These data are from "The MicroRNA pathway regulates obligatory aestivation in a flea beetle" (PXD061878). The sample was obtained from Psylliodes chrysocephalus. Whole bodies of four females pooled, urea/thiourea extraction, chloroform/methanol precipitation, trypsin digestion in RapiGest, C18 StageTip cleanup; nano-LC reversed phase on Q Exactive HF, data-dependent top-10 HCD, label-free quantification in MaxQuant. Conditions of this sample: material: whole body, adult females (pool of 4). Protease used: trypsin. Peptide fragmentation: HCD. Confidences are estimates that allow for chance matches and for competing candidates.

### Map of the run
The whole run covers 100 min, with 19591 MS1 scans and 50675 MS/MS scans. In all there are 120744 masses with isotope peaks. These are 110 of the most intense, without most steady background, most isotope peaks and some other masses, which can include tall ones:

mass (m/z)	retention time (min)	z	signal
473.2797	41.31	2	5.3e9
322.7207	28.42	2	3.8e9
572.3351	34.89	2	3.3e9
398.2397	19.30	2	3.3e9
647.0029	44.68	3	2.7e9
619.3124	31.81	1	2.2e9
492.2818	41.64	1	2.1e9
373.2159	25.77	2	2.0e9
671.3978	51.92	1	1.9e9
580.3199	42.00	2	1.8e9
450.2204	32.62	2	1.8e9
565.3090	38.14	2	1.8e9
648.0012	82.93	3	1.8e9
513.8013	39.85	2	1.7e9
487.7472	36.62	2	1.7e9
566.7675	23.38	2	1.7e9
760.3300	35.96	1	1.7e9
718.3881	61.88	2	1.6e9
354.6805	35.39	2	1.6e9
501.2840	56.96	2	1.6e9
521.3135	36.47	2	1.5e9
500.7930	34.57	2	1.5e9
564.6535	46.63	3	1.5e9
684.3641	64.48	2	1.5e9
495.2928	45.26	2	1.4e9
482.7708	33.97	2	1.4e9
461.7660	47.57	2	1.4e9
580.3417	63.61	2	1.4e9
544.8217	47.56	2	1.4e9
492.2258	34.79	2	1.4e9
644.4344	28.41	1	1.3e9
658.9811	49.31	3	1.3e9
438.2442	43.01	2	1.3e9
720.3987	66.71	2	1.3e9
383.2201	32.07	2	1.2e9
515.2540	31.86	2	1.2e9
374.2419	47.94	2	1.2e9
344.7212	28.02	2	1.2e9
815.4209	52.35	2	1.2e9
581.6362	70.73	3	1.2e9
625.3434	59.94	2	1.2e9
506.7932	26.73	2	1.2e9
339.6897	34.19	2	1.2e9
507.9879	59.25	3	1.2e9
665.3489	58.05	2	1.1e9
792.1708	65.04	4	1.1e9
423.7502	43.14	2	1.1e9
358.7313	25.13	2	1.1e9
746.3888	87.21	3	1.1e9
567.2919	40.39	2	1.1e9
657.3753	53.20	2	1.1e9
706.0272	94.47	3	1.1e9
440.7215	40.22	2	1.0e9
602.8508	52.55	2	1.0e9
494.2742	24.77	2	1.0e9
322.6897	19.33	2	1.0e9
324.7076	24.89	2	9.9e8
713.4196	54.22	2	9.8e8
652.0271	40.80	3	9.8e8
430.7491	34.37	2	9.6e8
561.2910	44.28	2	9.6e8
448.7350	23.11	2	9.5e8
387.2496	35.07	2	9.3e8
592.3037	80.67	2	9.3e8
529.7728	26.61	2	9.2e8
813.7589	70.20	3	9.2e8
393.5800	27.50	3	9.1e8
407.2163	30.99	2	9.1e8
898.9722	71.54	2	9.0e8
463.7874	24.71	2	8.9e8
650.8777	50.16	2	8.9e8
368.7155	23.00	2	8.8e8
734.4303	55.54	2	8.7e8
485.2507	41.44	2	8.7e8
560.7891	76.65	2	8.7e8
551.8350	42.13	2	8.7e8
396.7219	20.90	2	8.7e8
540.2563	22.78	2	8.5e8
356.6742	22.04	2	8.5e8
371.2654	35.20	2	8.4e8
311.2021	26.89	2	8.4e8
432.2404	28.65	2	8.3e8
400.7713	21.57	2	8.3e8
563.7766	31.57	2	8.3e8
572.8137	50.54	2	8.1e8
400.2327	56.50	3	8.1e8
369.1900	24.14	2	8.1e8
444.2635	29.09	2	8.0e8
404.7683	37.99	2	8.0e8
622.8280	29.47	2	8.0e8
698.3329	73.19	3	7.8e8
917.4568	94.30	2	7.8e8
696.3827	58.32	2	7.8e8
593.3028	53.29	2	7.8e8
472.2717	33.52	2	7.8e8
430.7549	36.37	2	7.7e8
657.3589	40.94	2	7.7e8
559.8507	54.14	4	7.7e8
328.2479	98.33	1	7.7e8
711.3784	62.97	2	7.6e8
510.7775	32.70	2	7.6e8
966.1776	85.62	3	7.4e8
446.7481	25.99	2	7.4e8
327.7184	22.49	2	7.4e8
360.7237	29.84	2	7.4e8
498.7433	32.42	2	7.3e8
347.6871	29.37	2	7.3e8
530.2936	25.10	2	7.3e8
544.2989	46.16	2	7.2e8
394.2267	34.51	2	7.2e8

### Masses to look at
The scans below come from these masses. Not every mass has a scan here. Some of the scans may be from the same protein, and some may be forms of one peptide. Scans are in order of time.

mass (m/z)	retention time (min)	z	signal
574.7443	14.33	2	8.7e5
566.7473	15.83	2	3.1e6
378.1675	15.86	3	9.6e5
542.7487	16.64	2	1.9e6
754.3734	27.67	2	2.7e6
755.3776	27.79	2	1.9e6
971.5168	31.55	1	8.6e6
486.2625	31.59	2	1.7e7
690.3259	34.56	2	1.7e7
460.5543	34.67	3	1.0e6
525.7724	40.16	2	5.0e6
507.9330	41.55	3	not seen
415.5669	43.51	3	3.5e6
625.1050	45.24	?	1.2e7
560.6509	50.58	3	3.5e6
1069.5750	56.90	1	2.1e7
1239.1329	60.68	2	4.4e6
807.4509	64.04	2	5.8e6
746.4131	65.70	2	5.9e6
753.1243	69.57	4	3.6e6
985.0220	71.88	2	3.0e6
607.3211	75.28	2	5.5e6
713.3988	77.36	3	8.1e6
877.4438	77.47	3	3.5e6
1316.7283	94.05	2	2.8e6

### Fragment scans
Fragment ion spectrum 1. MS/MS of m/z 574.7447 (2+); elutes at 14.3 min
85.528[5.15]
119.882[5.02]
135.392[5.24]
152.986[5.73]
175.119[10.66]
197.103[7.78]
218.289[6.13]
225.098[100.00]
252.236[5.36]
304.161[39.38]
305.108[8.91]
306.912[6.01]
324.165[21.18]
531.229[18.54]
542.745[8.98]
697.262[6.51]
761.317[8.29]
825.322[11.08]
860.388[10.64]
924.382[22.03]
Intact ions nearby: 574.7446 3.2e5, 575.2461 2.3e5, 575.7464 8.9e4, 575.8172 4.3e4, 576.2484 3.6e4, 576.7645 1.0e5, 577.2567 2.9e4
Fragment ions: 175.119 [y1 +R], 304.161 [y2 +E], 697.262 [y5 +M[+15.9949]MD], 825.322 [y6 +Q], 924.382 [y7 +V], 531.229 [y8(2+) +H], 225.098 [b2 +SH], 324.165 [b3 +V], 860.388 [y7-CH4SO], 197.103 [a2], 542.745 [parent-CH4SO(2+)]
Suggested sequence: SHVQM[+15.9949]MDER - tentative / SHVQMM[+15.9949]DER - tentative
The fragments leave the site open.
Source protein: Paramyosin (PSYICH_LOCUS13448, A0A9P0GJG3)

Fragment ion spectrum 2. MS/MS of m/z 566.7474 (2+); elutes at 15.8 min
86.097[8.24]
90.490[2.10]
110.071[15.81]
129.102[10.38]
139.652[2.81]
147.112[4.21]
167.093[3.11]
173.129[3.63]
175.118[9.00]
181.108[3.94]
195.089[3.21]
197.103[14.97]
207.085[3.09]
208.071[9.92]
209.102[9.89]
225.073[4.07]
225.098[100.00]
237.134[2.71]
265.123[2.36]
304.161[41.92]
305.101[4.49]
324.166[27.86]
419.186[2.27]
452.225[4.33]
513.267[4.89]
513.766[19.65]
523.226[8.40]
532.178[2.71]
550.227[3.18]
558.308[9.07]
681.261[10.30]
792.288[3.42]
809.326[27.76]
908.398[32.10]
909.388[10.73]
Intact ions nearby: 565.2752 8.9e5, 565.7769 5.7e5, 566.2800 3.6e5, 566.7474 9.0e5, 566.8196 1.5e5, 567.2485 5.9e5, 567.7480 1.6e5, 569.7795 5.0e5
Fragment ions: 175.118 [y1 +R], 304.161 [y2 +E], 419.186 [y3 +D], 550.227 [y4 +M], 681.261 [y5 +M], 809.326 [y6 +Q], 908.398 [y7 +V], 523.226 [y8(2+) +H], 225.098 [b2 +SH], 324.166 [b3 +V], 452.225 [b4 +Q], 207.085 [b2-H2O], 197.103 [a2], 237.134 [int(HV)], 110.071 [H immonium]
Suggested sequence: SHVQMMDER - confident
Source protein: Paramyosin (PSYICH_LOCUS13448, A0A9P0GJG3)

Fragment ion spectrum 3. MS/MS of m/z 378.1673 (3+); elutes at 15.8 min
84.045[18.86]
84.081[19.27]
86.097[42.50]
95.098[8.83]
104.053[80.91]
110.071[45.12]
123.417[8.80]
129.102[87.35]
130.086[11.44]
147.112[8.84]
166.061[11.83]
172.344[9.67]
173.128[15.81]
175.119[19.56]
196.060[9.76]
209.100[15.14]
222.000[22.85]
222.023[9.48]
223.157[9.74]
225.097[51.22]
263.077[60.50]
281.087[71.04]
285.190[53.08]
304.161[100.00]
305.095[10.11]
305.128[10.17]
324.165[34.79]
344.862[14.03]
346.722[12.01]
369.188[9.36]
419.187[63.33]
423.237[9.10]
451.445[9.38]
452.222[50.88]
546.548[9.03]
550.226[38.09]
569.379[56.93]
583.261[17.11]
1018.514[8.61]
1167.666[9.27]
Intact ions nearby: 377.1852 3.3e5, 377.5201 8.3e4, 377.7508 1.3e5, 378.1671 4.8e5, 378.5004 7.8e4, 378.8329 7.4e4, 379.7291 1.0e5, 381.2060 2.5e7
Same neutral mass as scan 2, in a different charge state and at about the same time. Recurring here: that scan's b2, b3, b4, y1, y2, y3 and y4.
Fragment ions: 175.119 [y1 +R], 304.161 [y2 +E], 419.187 [y3 +D], 550.226 [y4 +M], 225.097 [b2 +SH], 324.165 [b3 +V], 452.222 [b4 +Q], 583.261 [b5 +M], 84.045 [E-H2O immonium], 104.053 [M immonium], 110.071 [H immonium]
Suggested sequence: SHVQMMDER - confident
Source protein: Paramyosin (PSYICH_LOCUS13448, A0A9P0GJG3)

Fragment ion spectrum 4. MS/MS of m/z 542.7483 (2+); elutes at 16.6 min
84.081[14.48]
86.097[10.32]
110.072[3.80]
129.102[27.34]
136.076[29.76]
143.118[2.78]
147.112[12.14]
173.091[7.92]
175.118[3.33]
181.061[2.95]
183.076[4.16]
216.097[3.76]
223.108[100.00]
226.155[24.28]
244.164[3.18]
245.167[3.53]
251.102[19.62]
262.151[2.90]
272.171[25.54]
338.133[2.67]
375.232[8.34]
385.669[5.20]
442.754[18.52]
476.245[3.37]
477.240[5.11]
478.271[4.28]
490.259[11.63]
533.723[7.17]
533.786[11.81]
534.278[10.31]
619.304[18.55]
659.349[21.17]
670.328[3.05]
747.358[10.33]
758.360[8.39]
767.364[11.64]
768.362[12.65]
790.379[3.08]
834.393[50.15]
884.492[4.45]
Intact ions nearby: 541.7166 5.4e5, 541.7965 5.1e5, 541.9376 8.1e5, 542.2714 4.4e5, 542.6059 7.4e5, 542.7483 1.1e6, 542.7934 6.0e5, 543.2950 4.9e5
Fragment ions: 175.118 [y1 +R], 262.151 [y2 +S], 375.232 [y3 +L], 490.259 [y4 +D], 619.304 [y5 +E], 747.358 [y6 +Q], 834.393 [y7 +S], 251.102 [b2 +SY], 338.133 [b3 +S], 223.108 [a2], 216.097 [int(SQ)], 86.097 [L/I immonium], 136.076 [Y immonium]
Suggested sequence: SYSQEDLSR - confident
Source protein: Paramyosin (PSYICH_LOCUS13448, A0A9P0GJG3)

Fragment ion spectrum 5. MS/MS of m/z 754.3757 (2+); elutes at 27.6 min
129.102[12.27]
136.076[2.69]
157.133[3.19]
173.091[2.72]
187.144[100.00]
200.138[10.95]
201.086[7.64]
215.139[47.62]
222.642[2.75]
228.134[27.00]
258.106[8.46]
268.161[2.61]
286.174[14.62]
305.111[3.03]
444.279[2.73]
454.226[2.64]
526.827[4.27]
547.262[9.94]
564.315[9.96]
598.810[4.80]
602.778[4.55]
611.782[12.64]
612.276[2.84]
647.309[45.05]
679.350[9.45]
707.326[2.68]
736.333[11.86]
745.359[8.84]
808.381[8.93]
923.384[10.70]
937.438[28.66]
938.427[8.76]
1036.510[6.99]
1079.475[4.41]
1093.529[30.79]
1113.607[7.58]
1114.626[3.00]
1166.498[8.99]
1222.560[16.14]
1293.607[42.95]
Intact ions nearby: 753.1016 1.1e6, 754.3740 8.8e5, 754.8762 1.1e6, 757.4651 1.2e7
Fragment ions: 564.315 [y4], 679.350 [y5 +D], 808.381 [y6 +E], 937.438 [y7 +E], 1036.510 [y8 +V], 1093.529 [y9 +G], 547.262 [y9(2+)], 1222.560 [y10 +E], 611.782 [y10(2+)], 1293.607 [y11 +A], 647.309 [y11(2+)], 215.139 [b2 +TI], 286.174 [b3 +A], 129.102 [y1-H2O], 602.778 [y10-H2O(2+)], 268.161 [b3-H2O], 454.226 [b5-H2O], 187.144 [a2], 745.359 [parent-H2O(2+)], 173.091 [int(AE-CO)], 201.086 [int(AE)], 258.106 [int(AEG)]
Suggested sequence: TIAEGVEEDFNRK - confident
Source protein: Paramyosin (PSYICH_LOCUS13448, A0A9P0GJG3)

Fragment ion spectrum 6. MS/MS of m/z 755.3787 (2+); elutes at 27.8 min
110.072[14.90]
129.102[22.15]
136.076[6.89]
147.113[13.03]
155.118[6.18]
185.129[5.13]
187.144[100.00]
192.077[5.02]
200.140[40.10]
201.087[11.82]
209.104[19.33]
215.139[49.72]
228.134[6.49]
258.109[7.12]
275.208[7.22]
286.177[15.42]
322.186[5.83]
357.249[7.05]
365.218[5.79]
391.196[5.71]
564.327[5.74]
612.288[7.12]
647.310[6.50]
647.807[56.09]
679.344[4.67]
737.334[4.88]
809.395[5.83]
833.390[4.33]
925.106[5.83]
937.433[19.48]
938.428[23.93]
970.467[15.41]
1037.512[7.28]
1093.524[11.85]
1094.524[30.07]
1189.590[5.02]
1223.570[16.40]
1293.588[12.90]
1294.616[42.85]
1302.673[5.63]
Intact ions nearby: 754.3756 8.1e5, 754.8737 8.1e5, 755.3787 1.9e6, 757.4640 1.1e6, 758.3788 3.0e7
Fragment ions: 147.113 [y1 +K], 564.327 [y4 +FNR], 679.344 [y5 +D], 937.433 [y7 +EE], 1093.524 [y9 +GV], 1293.588 [y11 +AE], 647.310 [y11(2+)], 215.139 [b2 +TI], 286.177 [b3 +A], 129.102 [y1-H2O], 187.144 [a2], 258.109 [int(AEG)], 647.807 [y11(2+) M+1], 938.428 [y7 M+1], 1094.524 [y9 M+1]
Suggested sequence: TIAEGVEEDFNRK with an M+2 precursor - confident
Source protein: Paramyosin (PSYICH_LOCUS13448, A0A9P0GJG3)

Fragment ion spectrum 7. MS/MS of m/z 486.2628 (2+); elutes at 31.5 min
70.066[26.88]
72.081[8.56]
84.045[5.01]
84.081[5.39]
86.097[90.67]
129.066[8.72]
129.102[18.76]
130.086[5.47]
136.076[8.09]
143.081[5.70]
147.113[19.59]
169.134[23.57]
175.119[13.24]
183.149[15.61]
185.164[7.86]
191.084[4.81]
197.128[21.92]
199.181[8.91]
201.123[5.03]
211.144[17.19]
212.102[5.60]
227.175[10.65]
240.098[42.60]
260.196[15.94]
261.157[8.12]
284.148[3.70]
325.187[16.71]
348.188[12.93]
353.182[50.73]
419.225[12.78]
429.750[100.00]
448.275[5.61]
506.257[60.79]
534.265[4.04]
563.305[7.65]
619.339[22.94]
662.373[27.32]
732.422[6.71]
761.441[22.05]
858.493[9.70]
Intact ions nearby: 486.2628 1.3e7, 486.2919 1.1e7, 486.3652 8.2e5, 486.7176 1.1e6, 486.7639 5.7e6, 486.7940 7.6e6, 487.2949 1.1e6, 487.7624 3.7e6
Fragment ions: 147.113 [y1 +K], 261.157 [y2 +N], 348.188 [y3 +S], 419.225 [y4 +A], 506.257 [y5 +S], 619.339 [y6 +L], 732.422 [y7 +L], 240.098 [b2 +[-17.0265]-QQ], 353.182 [b3 +L], 129.102 [y1-H2O], 130.086 [y1-NH3], 84.045 [a1], 212.102 [a2], 325.187 [a3], 199.181 [int(LL-CO)], 201.123 [int(LS)], 227.175 [int(LL)], 84.081 [K-NH3 immonium], 86.097 [L/I immonium]
Suggested sequence: [-17.0265]-QQLLSASNK - confident
Source protein: Paramyosin (PSYICH_LOCUS13448, A0A9P0GJG3)

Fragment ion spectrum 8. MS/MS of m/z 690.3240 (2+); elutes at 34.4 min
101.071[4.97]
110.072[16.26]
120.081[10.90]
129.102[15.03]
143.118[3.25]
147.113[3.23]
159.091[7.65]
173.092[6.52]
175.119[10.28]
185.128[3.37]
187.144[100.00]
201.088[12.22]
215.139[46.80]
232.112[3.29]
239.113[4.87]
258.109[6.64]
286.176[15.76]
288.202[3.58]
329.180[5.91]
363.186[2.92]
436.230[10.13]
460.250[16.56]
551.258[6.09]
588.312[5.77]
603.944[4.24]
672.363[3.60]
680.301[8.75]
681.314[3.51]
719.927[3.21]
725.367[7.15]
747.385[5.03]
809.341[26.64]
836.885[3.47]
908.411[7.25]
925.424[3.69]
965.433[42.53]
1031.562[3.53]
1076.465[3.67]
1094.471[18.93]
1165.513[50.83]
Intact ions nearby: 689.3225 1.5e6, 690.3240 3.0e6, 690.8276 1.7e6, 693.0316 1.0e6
Relative to scan 5, this peptide measures about 128.10 Da lighter. Shared peaks include that scan's b2 and b3. Moved by the same mass: that scan's y5 to 551.258 (y4 here), y7 to 809.341 (y6 here), y8 to 908.411 (y7 here), y9 to 965.433 (y8 here), y10 to 1094.471 (y9 here).
Fragment ions: 175.119 [y1 +R], 436.230 [y3 +FN], 551.258 [y4 +D], 680.301 [y5 +E], 809.341 [y6 +E], 908.411 [y7 +V], 965.433 [y8 +G], 1094.471 [y9 +E], 1165.513 [y10 +A], 215.139 [b2 +TI], 286.176 [b3 +A], 1076.465 [y9-H2O], 187.144 [a2], 681.314 [parent-H2O(2+)], 173.092 [int(AE-CO)], 185.128 [int(IA)], 201.088 [int(AE)], 258.109 [int(AEG)], 120.081 [F immonium]
Suggested sequence: TIAEGVEEDFNR - confident
Source protein: Paramyosin (PSYICH_LOCUS13448, A0A9P0GJG3)

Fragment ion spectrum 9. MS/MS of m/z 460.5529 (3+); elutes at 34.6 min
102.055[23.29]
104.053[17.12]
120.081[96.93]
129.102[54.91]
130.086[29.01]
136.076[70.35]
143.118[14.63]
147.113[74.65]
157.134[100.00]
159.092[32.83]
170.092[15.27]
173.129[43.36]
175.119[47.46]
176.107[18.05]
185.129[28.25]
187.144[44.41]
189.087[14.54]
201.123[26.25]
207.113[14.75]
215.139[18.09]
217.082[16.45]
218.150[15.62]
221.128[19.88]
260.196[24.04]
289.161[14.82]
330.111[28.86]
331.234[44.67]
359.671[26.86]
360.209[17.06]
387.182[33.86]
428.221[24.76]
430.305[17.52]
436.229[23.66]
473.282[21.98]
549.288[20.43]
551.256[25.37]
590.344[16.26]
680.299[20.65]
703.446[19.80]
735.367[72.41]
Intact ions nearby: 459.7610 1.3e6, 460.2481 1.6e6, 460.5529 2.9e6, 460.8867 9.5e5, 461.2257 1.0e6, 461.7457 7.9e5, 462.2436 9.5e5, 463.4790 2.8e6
Same neutral mass as scan 8, in a different charge state and at about the same time. The peaks in common include that scan's b2, y1, y3, y4 and y5.
Fragment ions: 175.119 [y1 +R], 289.161 [y2 +N], 436.229 [y3 +F], 551.256 [y4 +D], 680.299 [y5 +E], 215.139 [b2 +TI], 187.144 [a2], 102.055 [E immonium], 120.081 [F immonium]
Suggested sequence: TIAEGVEEDFNR - confident
Source protein: Paramyosin (PSYICH_LOCUS13448, A0A9P0GJG3)

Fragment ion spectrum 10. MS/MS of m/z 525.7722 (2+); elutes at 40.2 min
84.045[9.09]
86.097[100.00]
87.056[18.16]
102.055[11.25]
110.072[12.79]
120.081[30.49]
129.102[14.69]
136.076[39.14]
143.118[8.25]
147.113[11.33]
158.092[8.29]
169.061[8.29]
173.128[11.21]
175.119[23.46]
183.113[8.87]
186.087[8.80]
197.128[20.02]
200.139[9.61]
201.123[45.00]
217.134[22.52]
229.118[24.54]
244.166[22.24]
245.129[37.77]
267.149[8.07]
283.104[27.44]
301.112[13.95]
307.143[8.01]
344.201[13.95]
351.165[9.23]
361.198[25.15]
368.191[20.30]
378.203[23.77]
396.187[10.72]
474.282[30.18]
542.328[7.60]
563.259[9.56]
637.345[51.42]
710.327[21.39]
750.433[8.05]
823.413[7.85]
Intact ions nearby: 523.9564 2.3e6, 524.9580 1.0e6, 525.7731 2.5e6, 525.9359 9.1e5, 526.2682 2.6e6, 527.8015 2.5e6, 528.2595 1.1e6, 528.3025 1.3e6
Fragment ions: 175.119 [y1 +R], 361.198 [y2 +W], 474.282 [y3 +I], 637.345 [y4 +Y], 750.433 [y5 +I], 301.112 [b3 +EGN], 158.092 [y1-NH3], 169.061 [b2-H2O], 283.104 [b3-H2O], 396.187 [b4-H2O], 102.055 [a1], 84.045 [E-H2O immonium], 86.097 [L/I immonium], 87.056 [N immonium], 136.076 [Y immonium]
Suggested sequence: EGNIYIWR - fairly confident
Source protein: Gem-associated protein 5 (PSYICH_LOCUS1519, A0A9P0G5A7)

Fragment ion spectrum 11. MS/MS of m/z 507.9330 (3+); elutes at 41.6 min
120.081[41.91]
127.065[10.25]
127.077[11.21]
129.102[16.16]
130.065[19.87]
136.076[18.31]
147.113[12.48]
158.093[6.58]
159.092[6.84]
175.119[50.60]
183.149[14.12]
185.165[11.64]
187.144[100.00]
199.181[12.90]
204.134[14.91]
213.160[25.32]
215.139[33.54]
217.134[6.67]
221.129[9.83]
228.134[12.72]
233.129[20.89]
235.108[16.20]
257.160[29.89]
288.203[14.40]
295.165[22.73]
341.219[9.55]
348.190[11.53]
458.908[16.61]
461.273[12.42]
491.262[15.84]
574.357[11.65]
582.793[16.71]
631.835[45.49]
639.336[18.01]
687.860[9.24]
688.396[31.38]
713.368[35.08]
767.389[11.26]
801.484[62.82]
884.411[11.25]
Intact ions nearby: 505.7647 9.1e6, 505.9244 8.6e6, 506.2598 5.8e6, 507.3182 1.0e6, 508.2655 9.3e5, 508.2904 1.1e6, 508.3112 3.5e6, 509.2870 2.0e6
Fragment ions: 147.113 [y1 +K], 204.134 [y2 +G], 348.190 [y6(2+)], 582.793 [y11(2+)], 639.336 [y12(2+) +L], 687.860 [y13(2+) +P], 458.908 [y13(3+)], 129.102 [y1-H2O], 217.134 [a2], 120.081 [F immonium], 136.076 [Y immonium]
Suggested sequence: FPLGFGHATNYIGK - fairly confident
Source protein: Ubiquinone biosynthesis monooxygenase COQ6, mitochondrial (coq6, A0A9P0D5J3)
Probably mixed in: TIINILNSK (2+), giving 215.139 [b2], 461.273 [y4], 574.357 [y5], 688.396 [y6], 801.484 [y7]

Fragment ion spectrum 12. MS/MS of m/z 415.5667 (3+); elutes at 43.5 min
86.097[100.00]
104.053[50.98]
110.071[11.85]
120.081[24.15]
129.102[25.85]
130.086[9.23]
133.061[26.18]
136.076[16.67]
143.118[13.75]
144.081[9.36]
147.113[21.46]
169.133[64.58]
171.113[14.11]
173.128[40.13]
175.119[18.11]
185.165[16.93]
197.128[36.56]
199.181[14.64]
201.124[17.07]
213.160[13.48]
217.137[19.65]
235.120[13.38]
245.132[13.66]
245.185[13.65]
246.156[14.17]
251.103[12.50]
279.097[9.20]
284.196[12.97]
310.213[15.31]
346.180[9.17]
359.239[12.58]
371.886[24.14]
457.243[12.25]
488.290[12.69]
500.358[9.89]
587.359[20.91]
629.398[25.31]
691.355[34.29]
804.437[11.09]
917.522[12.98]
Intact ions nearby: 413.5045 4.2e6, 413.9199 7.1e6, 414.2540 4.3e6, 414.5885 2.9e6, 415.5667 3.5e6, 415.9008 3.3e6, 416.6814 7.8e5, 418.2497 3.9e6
Fragment ions: 147.113 [y1 +K], 457.243 [y3 +YF], 691.355 [y5 +PH], 346.180 [y5(2+)], 804.437 [y6 +L], 917.522 [y7 +I], 371.886 [y9(3+) +PV], 129.102 [y1-H2O], 130.086 [y1-NH3], 310.213 [int(PVI)], 86.097 [L/I immonium], 104.053 [M immonium], 110.071 [H immonium], 120.081 [F immonium], 136.076 [Y immonium]
Suggested sequence: MPVILPHYFK - confident
Source protein: Gem-associated protein 5 (PSYICH_LOCUS1519, A0A9P0G5A7)

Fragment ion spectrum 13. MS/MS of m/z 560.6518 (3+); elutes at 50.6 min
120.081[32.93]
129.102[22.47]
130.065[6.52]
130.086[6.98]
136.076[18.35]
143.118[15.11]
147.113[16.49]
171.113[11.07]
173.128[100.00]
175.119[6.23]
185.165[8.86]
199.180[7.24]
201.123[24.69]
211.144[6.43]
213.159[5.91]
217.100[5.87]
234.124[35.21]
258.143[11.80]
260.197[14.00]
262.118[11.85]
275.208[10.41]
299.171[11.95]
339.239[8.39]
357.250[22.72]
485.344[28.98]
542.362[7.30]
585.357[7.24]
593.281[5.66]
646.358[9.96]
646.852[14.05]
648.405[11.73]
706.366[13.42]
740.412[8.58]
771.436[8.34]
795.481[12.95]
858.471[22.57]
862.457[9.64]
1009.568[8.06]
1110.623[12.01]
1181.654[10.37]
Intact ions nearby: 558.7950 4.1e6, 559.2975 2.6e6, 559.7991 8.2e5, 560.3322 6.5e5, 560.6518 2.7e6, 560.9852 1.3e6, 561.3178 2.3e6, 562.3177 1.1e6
Fragment ions: 147.113 [y1 +K], 275.208 [y2 +K], 485.344 [y4 +PI], 648.405 [y5 +Y], 795.481 [y6 +F], 1009.568 [y8 +DV], 1110.623 [y9 +T], 1181.654 [y10 +A], 740.412 [y13(2+) +GLQ], 201.123 [b2 +SL], 258.143 [b3 +G], 129.102 [y1-H2O], 130.086 [y1-NH3], 646.358 [y11-H2O(2+)], 646.852 [y11-NH3(2+)], 173.128 [a2], 143.118 [int(LG-CO)], 171.113 [int(LG)], 211.144 [int(PI)], 299.171 [int(GLQ)], 339.239 [int(PIK)], 120.081 [F immonium], 136.076 [Y immonium]
Suggested sequence: SLGLQATDVFYPIKK - confident
Source protein: Ubiquinone biosynthesis monooxygenase COQ6, mitochondrial (coq6, A0A9P0D5J3)
Probably mixed in: NFSWVEPLK (2+), giving 260.197 [y2], 262.118 [b2], 357.250 [y3], 585.357 [y5], 771.436 [y6], 858.471 [y7]

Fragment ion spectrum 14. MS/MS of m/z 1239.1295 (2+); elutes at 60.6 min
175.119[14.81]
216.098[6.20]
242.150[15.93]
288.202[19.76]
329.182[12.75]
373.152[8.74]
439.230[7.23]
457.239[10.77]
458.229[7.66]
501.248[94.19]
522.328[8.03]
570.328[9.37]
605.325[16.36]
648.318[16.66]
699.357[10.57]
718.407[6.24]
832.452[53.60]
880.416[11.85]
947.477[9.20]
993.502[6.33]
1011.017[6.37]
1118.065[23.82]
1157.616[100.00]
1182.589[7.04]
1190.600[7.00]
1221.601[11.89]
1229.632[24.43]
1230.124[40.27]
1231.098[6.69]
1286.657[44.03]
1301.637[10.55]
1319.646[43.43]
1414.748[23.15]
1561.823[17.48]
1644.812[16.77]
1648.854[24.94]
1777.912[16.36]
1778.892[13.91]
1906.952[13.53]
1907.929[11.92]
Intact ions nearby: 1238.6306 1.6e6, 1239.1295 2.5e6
Fragment ions: 175.119 [y1 +R], 288.202 [y2 +L], 605.325 [y5 +STE], 718.407 [y6 +L], 832.452 [y7 +N], 947.477 [y8 +D], 1157.616 [y10 +PL], 1286.657 [y11 +E], 1414.748 [y12 +K], 1561.823 [y13 +F], 1648.854 [y14 +S], 1777.912 [y15 +E], 1906.952 [y16 +E], 1118.065 [y19(2+) +SQL], 242.150 [b2 +IQ], 329.182 [b3 +S], 457.239 [b4 +Q], 570.328 [b5 +L], 1190.600 [b10], 1319.646 [b11 +E], 1644.812 [b14 +PLD], 439.230 [b4-H2O], 1301.637 [b11-H2O], 1229.632 [parent-H2O(2+)], 1230.124 [parent-NH3(2+)], 216.098 [int(QS)]
Suggested sequence: IQSQLEESFKEPLDNLSTELR with an M+1 precursor - confident
Source protein: Paramyosin (PSYICH_LOCUS13448, A0A9P0GJG3)

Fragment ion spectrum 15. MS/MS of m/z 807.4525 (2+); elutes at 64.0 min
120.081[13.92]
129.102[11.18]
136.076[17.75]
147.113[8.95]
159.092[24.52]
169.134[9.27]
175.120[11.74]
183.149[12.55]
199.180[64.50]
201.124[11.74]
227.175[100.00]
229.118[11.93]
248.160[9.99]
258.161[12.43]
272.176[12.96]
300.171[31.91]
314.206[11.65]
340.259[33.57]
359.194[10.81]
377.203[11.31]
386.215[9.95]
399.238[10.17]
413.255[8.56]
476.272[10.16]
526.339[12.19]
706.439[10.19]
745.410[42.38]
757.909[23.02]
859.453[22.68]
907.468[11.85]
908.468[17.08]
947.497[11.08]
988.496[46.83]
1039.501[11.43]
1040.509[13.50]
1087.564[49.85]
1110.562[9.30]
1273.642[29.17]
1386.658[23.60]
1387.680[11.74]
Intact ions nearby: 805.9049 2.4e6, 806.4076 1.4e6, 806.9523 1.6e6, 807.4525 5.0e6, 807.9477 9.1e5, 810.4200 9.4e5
Fragment ions: 147.113 [y1 +K], 248.160 [y2 +T], 377.203 [y3 +E], 476.272 [y4 +V], 745.410 [y7 +PTA], 859.453 [y8 +N], 988.496 [y9 +E], 1087.564 [y10 +V], 1273.642 [y11 +W], 227.175 [b2 +LL], 340.259 [b3 +L], 526.339 [b4 +W], 129.102 [y1-H2O], 359.194 [y3-H2O], 199.180 [a2], 201.124 [int(VE-CO)], 229.118 [int(VE)], 272.176 [int(LW-CO)], 300.171 [int(LW)], 399.238 [int(LWV)], 413.255 [int(LLW)], 159.092 [W immonium]
Suggested sequence: LLLWVENPTAVETK with an M+1 precursor - confident
Source protein: Gem-associated protein 5 (PSYICH_LOCUS1519, A0A9P0G5A7)

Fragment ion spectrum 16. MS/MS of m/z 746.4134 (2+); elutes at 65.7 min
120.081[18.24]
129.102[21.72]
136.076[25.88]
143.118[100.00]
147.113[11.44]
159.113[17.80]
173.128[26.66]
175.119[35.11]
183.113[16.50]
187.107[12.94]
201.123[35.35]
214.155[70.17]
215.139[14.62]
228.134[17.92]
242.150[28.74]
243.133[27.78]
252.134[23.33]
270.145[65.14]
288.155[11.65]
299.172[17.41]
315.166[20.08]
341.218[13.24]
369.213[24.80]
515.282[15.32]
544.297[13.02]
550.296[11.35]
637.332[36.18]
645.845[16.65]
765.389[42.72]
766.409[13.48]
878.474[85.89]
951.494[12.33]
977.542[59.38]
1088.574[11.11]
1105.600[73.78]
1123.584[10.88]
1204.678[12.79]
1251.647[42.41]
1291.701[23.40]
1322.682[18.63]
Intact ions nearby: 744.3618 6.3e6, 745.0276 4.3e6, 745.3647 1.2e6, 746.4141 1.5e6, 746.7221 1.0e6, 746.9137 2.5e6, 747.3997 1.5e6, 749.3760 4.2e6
Fragment ions: 175.119 [y1 +R], 550.296 [y4 +FID], 637.332 [y5 +S], 765.389 [y6 +Q], 878.474 [y7 +L], 977.542 [y8 +V], 1105.600 [y9 +Q], 1204.678 [y10 +V], 1291.701 [y11 +S], 201.123 [b2 +VT], 288.155 [b3 +S], 515.282 [b5 +VQ], 1088.574 [y9-NH3], 544.297 [y9-H2O(2+)], 183.113 [b2-H2O], 270.145 [b3-H2O], 369.213 [b4-H2O], 173.128 [a2], 159.113 [int(SV-CO)], 187.107 [int(SV)], 214.155 [int(LQ-CO)], 228.134 [int(VQ)], 242.150 [int(LQ)], 315.166 [int(SVQ)], 341.218 [int(QVL)], 120.081 [F immonium]
Suggested sequence: VTSVQVLQSFIDR - confident
Source protein: Amidase domain-containing protein (PSYICH_LOCUS2241, A0A9P0CDJ4)

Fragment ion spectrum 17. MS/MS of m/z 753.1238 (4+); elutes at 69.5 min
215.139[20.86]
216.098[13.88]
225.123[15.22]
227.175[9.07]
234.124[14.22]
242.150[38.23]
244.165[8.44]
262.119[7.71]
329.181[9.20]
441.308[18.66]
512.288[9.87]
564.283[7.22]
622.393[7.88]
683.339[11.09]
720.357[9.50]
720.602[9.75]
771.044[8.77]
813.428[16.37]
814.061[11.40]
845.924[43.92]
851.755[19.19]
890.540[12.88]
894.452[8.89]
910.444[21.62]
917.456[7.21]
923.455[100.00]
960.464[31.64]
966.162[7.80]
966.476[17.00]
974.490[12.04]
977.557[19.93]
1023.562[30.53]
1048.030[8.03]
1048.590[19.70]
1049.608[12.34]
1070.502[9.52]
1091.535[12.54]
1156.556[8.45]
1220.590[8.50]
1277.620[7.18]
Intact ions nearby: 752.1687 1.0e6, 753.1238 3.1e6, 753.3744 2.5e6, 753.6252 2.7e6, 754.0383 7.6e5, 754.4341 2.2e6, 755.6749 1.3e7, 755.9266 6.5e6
Fragment ions: 683.339 [y11(2+)], 845.924 [y14(2+) +PLD], 564.283 [y14(3+)], 910.444 [y15(2+) +E], 974.490 [y16(2+) +K], 1048.030 [y17(2+) +F], 1091.535 [y18(2+) +S], 771.044 [y19(3+) +E], 1220.590 [y20(2+) +E], 814.061 [y20(3+)], 851.755 [y21(3+) +L], 894.452 [y22(3+) +Q], 923.455 [y23(3+) +S], 242.150 [b2 +IQ], 329.181 [b3 +S], 225.123 [b2-NH3], 216.098 [int(QS)]
Suggested sequence: IQSQLEESFKEPLDNLSTELRDFDR - fairly confident
Source protein: Paramyosin (PSYICH_LOCUS13448, A0A9P0GJG3)

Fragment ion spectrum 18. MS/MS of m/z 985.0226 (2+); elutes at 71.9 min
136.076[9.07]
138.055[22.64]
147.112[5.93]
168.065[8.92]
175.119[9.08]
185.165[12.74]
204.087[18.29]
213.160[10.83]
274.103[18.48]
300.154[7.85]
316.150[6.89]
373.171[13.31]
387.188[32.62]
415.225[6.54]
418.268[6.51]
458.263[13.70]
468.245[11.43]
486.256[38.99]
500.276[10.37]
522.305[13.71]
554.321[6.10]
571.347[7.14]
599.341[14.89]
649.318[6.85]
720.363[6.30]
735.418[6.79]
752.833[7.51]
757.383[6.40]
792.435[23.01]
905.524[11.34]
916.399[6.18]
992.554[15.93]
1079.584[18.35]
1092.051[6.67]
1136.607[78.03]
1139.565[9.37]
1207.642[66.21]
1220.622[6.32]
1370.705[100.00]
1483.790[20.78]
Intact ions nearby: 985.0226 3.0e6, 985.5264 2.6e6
Fragment ions: 175.119 [y1 +R], 522.305 [y4 +SFL], 735.418 [y6 +NV], 792.435 [y7 +G], 905.524 [y8 +L], 992.554 [y9 +S], 1079.584 [y10 +S], 1136.607 [y11 +G], 1207.642 [y12 +A], 1370.705 [y13 +Y], 1483.790 [y14 +I], 213.160 [b2 +VL], 486.256 [b5 +SDA], 599.341 [b6 +I], 468.245 [b5-H2O], 185.165 [a2], 458.263 [a5], 571.347 [a6], 274.103 [int(SDA)], 300.154 [int(DAI)], 316.150 [int(LSD)], 387.188 [int(LSDA)], 136.076 [Y immonium]
Suggested sequence: VLSDAIYAGSSLGNVSFLR - confident
Source protein: Ubiquinone biosynthesis monooxygenase COQ6, mitochondrial (coq6, A0A9P0D5J3)

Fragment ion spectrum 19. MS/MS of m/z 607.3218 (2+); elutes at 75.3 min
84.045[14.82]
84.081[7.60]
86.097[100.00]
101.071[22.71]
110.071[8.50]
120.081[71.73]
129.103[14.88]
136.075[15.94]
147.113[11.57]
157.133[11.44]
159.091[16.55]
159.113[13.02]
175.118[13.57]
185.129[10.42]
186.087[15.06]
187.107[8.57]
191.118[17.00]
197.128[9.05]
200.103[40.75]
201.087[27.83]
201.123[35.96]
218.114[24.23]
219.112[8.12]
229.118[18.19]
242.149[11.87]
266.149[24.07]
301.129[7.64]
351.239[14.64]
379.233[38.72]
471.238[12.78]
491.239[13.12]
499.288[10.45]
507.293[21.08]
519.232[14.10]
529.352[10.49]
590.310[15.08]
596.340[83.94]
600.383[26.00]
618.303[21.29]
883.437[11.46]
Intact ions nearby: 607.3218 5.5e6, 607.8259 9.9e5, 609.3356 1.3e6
Fragment ions: 218.114 [y2 +QA], 499.288 [y5 +PAI], 596.340 [y6 +P], 219.112 [b2 +AF], 519.232 [b5 +GGW], 618.303 [b6 +V], 883.437 [b9 +PPA], 200.103 [y2-H2O], 201.087 [y2-NH3], 191.118 [a2], 491.239 [a5], 590.310 [a6], 157.133 [int(AI-CO)], 185.129 [int(AI)], 197.128 [int(VP)], 242.149 [int(IQ)], 266.149 [int(PPA)], 301.129 [int(GGW)], 379.233 [int(PPAI)], 507.293 [int(PPAIQ)], 84.045 [Q-NH3 immonium], 86.097 [L/I immonium], 101.071 [Q immonium], 120.081 [F immonium], 159.091 [W immonium]
Suggested sequence: AFGGWVPPAIQA - confident
Source protein: Amidase domain-containing protein (PSYICH_LOCUS2241, A0A9P0CDJ4)

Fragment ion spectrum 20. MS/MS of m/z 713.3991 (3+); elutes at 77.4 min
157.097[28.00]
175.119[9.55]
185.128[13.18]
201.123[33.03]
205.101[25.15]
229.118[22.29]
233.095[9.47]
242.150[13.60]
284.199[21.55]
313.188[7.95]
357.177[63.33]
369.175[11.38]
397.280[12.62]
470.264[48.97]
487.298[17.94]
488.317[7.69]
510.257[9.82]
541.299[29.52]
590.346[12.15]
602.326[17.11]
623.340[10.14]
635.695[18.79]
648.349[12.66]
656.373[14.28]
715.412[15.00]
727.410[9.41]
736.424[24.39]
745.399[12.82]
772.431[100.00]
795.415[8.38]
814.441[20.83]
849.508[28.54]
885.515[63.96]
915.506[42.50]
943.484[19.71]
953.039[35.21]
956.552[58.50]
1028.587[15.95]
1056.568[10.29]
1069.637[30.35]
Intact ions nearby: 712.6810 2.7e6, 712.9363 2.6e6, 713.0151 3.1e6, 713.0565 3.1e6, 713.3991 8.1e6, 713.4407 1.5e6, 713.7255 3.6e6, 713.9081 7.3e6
Fragment ions: 656.373 [y6], 727.410 [y7 +A], 814.441 [y8 +S], 943.484 [y9 +E], 1056.568 [y10 +L], 953.039 [y18(2+)], 635.695 [y18(3+)], 233.095 [b2 +TM], 205.101 [a2]
Suggested sequence: TMPPISDLLLLESATSLAHK with an M+1 precursor - fairly confident
Source protein: Amidase domain-containing protein (PSYICH_LOCUS2241, A0A9P0CDJ4)

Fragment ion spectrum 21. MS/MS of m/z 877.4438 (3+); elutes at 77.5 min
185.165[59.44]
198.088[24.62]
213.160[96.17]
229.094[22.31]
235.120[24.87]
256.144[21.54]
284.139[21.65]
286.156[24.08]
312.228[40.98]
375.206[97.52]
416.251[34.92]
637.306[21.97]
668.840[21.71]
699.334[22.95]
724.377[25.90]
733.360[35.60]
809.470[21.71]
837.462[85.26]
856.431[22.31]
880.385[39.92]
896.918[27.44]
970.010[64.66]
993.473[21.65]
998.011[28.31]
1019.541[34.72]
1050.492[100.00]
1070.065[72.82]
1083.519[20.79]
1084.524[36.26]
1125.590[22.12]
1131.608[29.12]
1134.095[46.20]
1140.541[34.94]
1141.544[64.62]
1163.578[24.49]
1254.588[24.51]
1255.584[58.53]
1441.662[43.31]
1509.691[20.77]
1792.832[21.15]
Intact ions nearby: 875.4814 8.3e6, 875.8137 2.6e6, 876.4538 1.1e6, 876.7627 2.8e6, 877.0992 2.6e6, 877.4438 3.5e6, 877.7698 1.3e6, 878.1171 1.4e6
Fragment ions: 375.206 [y3 +PMK], 637.306 [y5 +FD], 880.385 [y7 +DQ], 993.473 [y8 +L], 1050.492 [y9 +G], 1163.578 [y10 +L], 724.377 [b6], 837.462 [b7 +L], 668.840 [b11(2+)], 733.360 [b12(2+) +E], 809.470 [a7]
Suggested sequence: KVDFPHLPWTDELGLDQFDPMK with an M+2 precursor - fairly confident
Source protein: Paramyosin (PSYICH_LOCUS13448, A0A9P0GJG3)

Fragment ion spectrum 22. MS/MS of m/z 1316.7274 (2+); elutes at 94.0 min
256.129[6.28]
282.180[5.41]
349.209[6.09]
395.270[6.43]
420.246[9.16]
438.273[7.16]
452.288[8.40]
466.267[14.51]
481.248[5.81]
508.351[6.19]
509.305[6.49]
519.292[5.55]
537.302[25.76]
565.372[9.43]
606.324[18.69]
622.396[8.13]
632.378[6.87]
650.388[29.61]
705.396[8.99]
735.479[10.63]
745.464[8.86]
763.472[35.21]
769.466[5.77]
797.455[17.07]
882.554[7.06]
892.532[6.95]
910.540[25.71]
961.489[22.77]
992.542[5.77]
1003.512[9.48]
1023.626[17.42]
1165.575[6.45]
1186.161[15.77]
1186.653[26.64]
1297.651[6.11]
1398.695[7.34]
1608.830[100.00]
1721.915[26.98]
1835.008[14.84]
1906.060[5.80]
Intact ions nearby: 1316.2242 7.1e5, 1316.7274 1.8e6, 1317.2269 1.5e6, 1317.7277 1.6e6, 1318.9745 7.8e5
Fragment ions: 349.209 [y3 +TTK], 420.246 [y4 +A], 606.324 [y5 +W], 705.396 [y6 +V], 992.542 [y9 +SSL], 1297.651 [y12 +SSM], 1398.695 [y13 +T], 1608.830 [y15 +PL], 1721.915 [y16 +L], 1835.008 [y17 +L], 1186.161 [y23(2+)], 797.455 [b8], 910.540 [b9 +L], 1023.626 [b10 +L], 892.532 [b9-H2O], 769.466 [a8], 256.129 [int(PTG)], 282.180 [int(PLA)], 466.267 [int(PTGPL)], 508.351 [int(PLALL)], 537.302 [int(PTGPLA)], 1186.653 [y23(2+) M+1]
Suggested sequence: FLPTGPLALLPLTSSMSSLVWATTK with an M+1 precursor - confident
Source protein: Ubiquinone biosynthesis monooxygenase COQ6, mitochondrial (coq6, A0A9P0D5J3)

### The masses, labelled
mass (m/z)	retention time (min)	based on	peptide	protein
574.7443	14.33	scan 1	SHVQM[+15.9949]MDER (site uncertain)	Paramyosin (A0A9P0GJG3)
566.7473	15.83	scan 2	SHVQMMDER	Paramyosin (A0A9P0GJG3)
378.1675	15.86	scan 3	SHVQMMDER	Paramyosin (A0A9P0GJG3)
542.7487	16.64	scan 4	SYSQEDLSR	Paramyosin (A0A9P0GJG3)
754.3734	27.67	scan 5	TIAEGVEEDFNRK	Paramyosin (A0A9P0GJG3)
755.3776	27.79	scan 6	TIAEGVEEDFNRK with an M+2 precursor	Paramyosin (A0A9P0GJG3)
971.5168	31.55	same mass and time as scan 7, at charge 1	[-17.0265]-QQLLSASNK	Paramyosin (A0A9P0GJG3)
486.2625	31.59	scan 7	[-17.0265]-QQLLSASNK	Paramyosin (A0A9P0GJG3)
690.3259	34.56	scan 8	TIAEGVEEDFNR	Paramyosin (A0A9P0GJG3)
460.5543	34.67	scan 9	TIAEGVEEDFNR	Paramyosin (A0A9P0GJG3)
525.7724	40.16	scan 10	EGNIYIWR	Gem-associated protein 5 (A0A9P0G5A7)
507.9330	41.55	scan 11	FPLGFGHATNYIGK	coq6
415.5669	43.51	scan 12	MPVILPHYFK	Gem-associated protein 5 (A0A9P0G5A7)
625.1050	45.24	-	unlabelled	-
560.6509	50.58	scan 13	SLGLQATDVFYPIKK	coq6
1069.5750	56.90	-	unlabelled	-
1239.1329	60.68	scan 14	IQSQLEESFKEPLDNLSTELR with an M+1 precursor	Paramyosin (A0A9P0GJG3)
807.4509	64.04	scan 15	LLLWVENPTAVETK with an M+1 precursor	Gem-associated protein 5 (A0A9P0G5A7)
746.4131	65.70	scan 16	VTSVQVLQSFIDR	Amidase domain-containing protein (A0A9P0CDJ4)
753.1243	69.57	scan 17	IQSQLEESFKEPLDNLSTELRDFDR	Paramyosin (A0A9P0GJG3)
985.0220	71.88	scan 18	VLSDAIYAGSSLGNVSFLR	coq6
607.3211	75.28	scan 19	AFGGWVPPAIQA	Amidase domain-containing protein (A0A9P0CDJ4)
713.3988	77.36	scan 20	TMPPISDLLLLESATSLAHK with an M+1 precursor	Amidase domain-containing protein (A0A9P0CDJ4)
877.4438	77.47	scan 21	KVDFPHLPWTDELGLDQFDPMK with an M+2 precursor	Paramyosin (A0A9P0GJG3)
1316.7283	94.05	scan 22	FLPTGPLALLPLTSSMSSLVWATTK with an M+1 precursor	coq6

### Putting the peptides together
- Scans 1, 2, 3, 4, 5, 6, 7, 8, 9, 14, 17 and 21: 8 peptides of Paramyosin (PSYICH_LOCUS13448, A0A9P0GJG3). These scans cover residues 41-62, 65-73, 170-191 and 216-249 of its 622 residues.
- Scans 10, 12 and 15: 3 peptides of Gem-associated protein 5 (PSYICH_LOCUS1519, A0A9P0G5A7). These scans cover residues 440-447, 658-667 and 957-970 of its 1273 residues.
- Scans 11, 13, 18 and 22: 4 peptides of Ubiquinone biosynthesis monooxygenase COQ6, mitochondrial (coq6, A0A9P0D5J3). These scans cover residues 248-272, 341-354, 387-405 and 441-455 of its 463 residues.
- Scans 16, 19 and 20: 3 peptides of Amidase domain-containing protein (PSYICH_LOCUS2241, A0A9P0CDJ4). These scans cover residues 40-59, 65-77 and 519-530 of its 530 residues.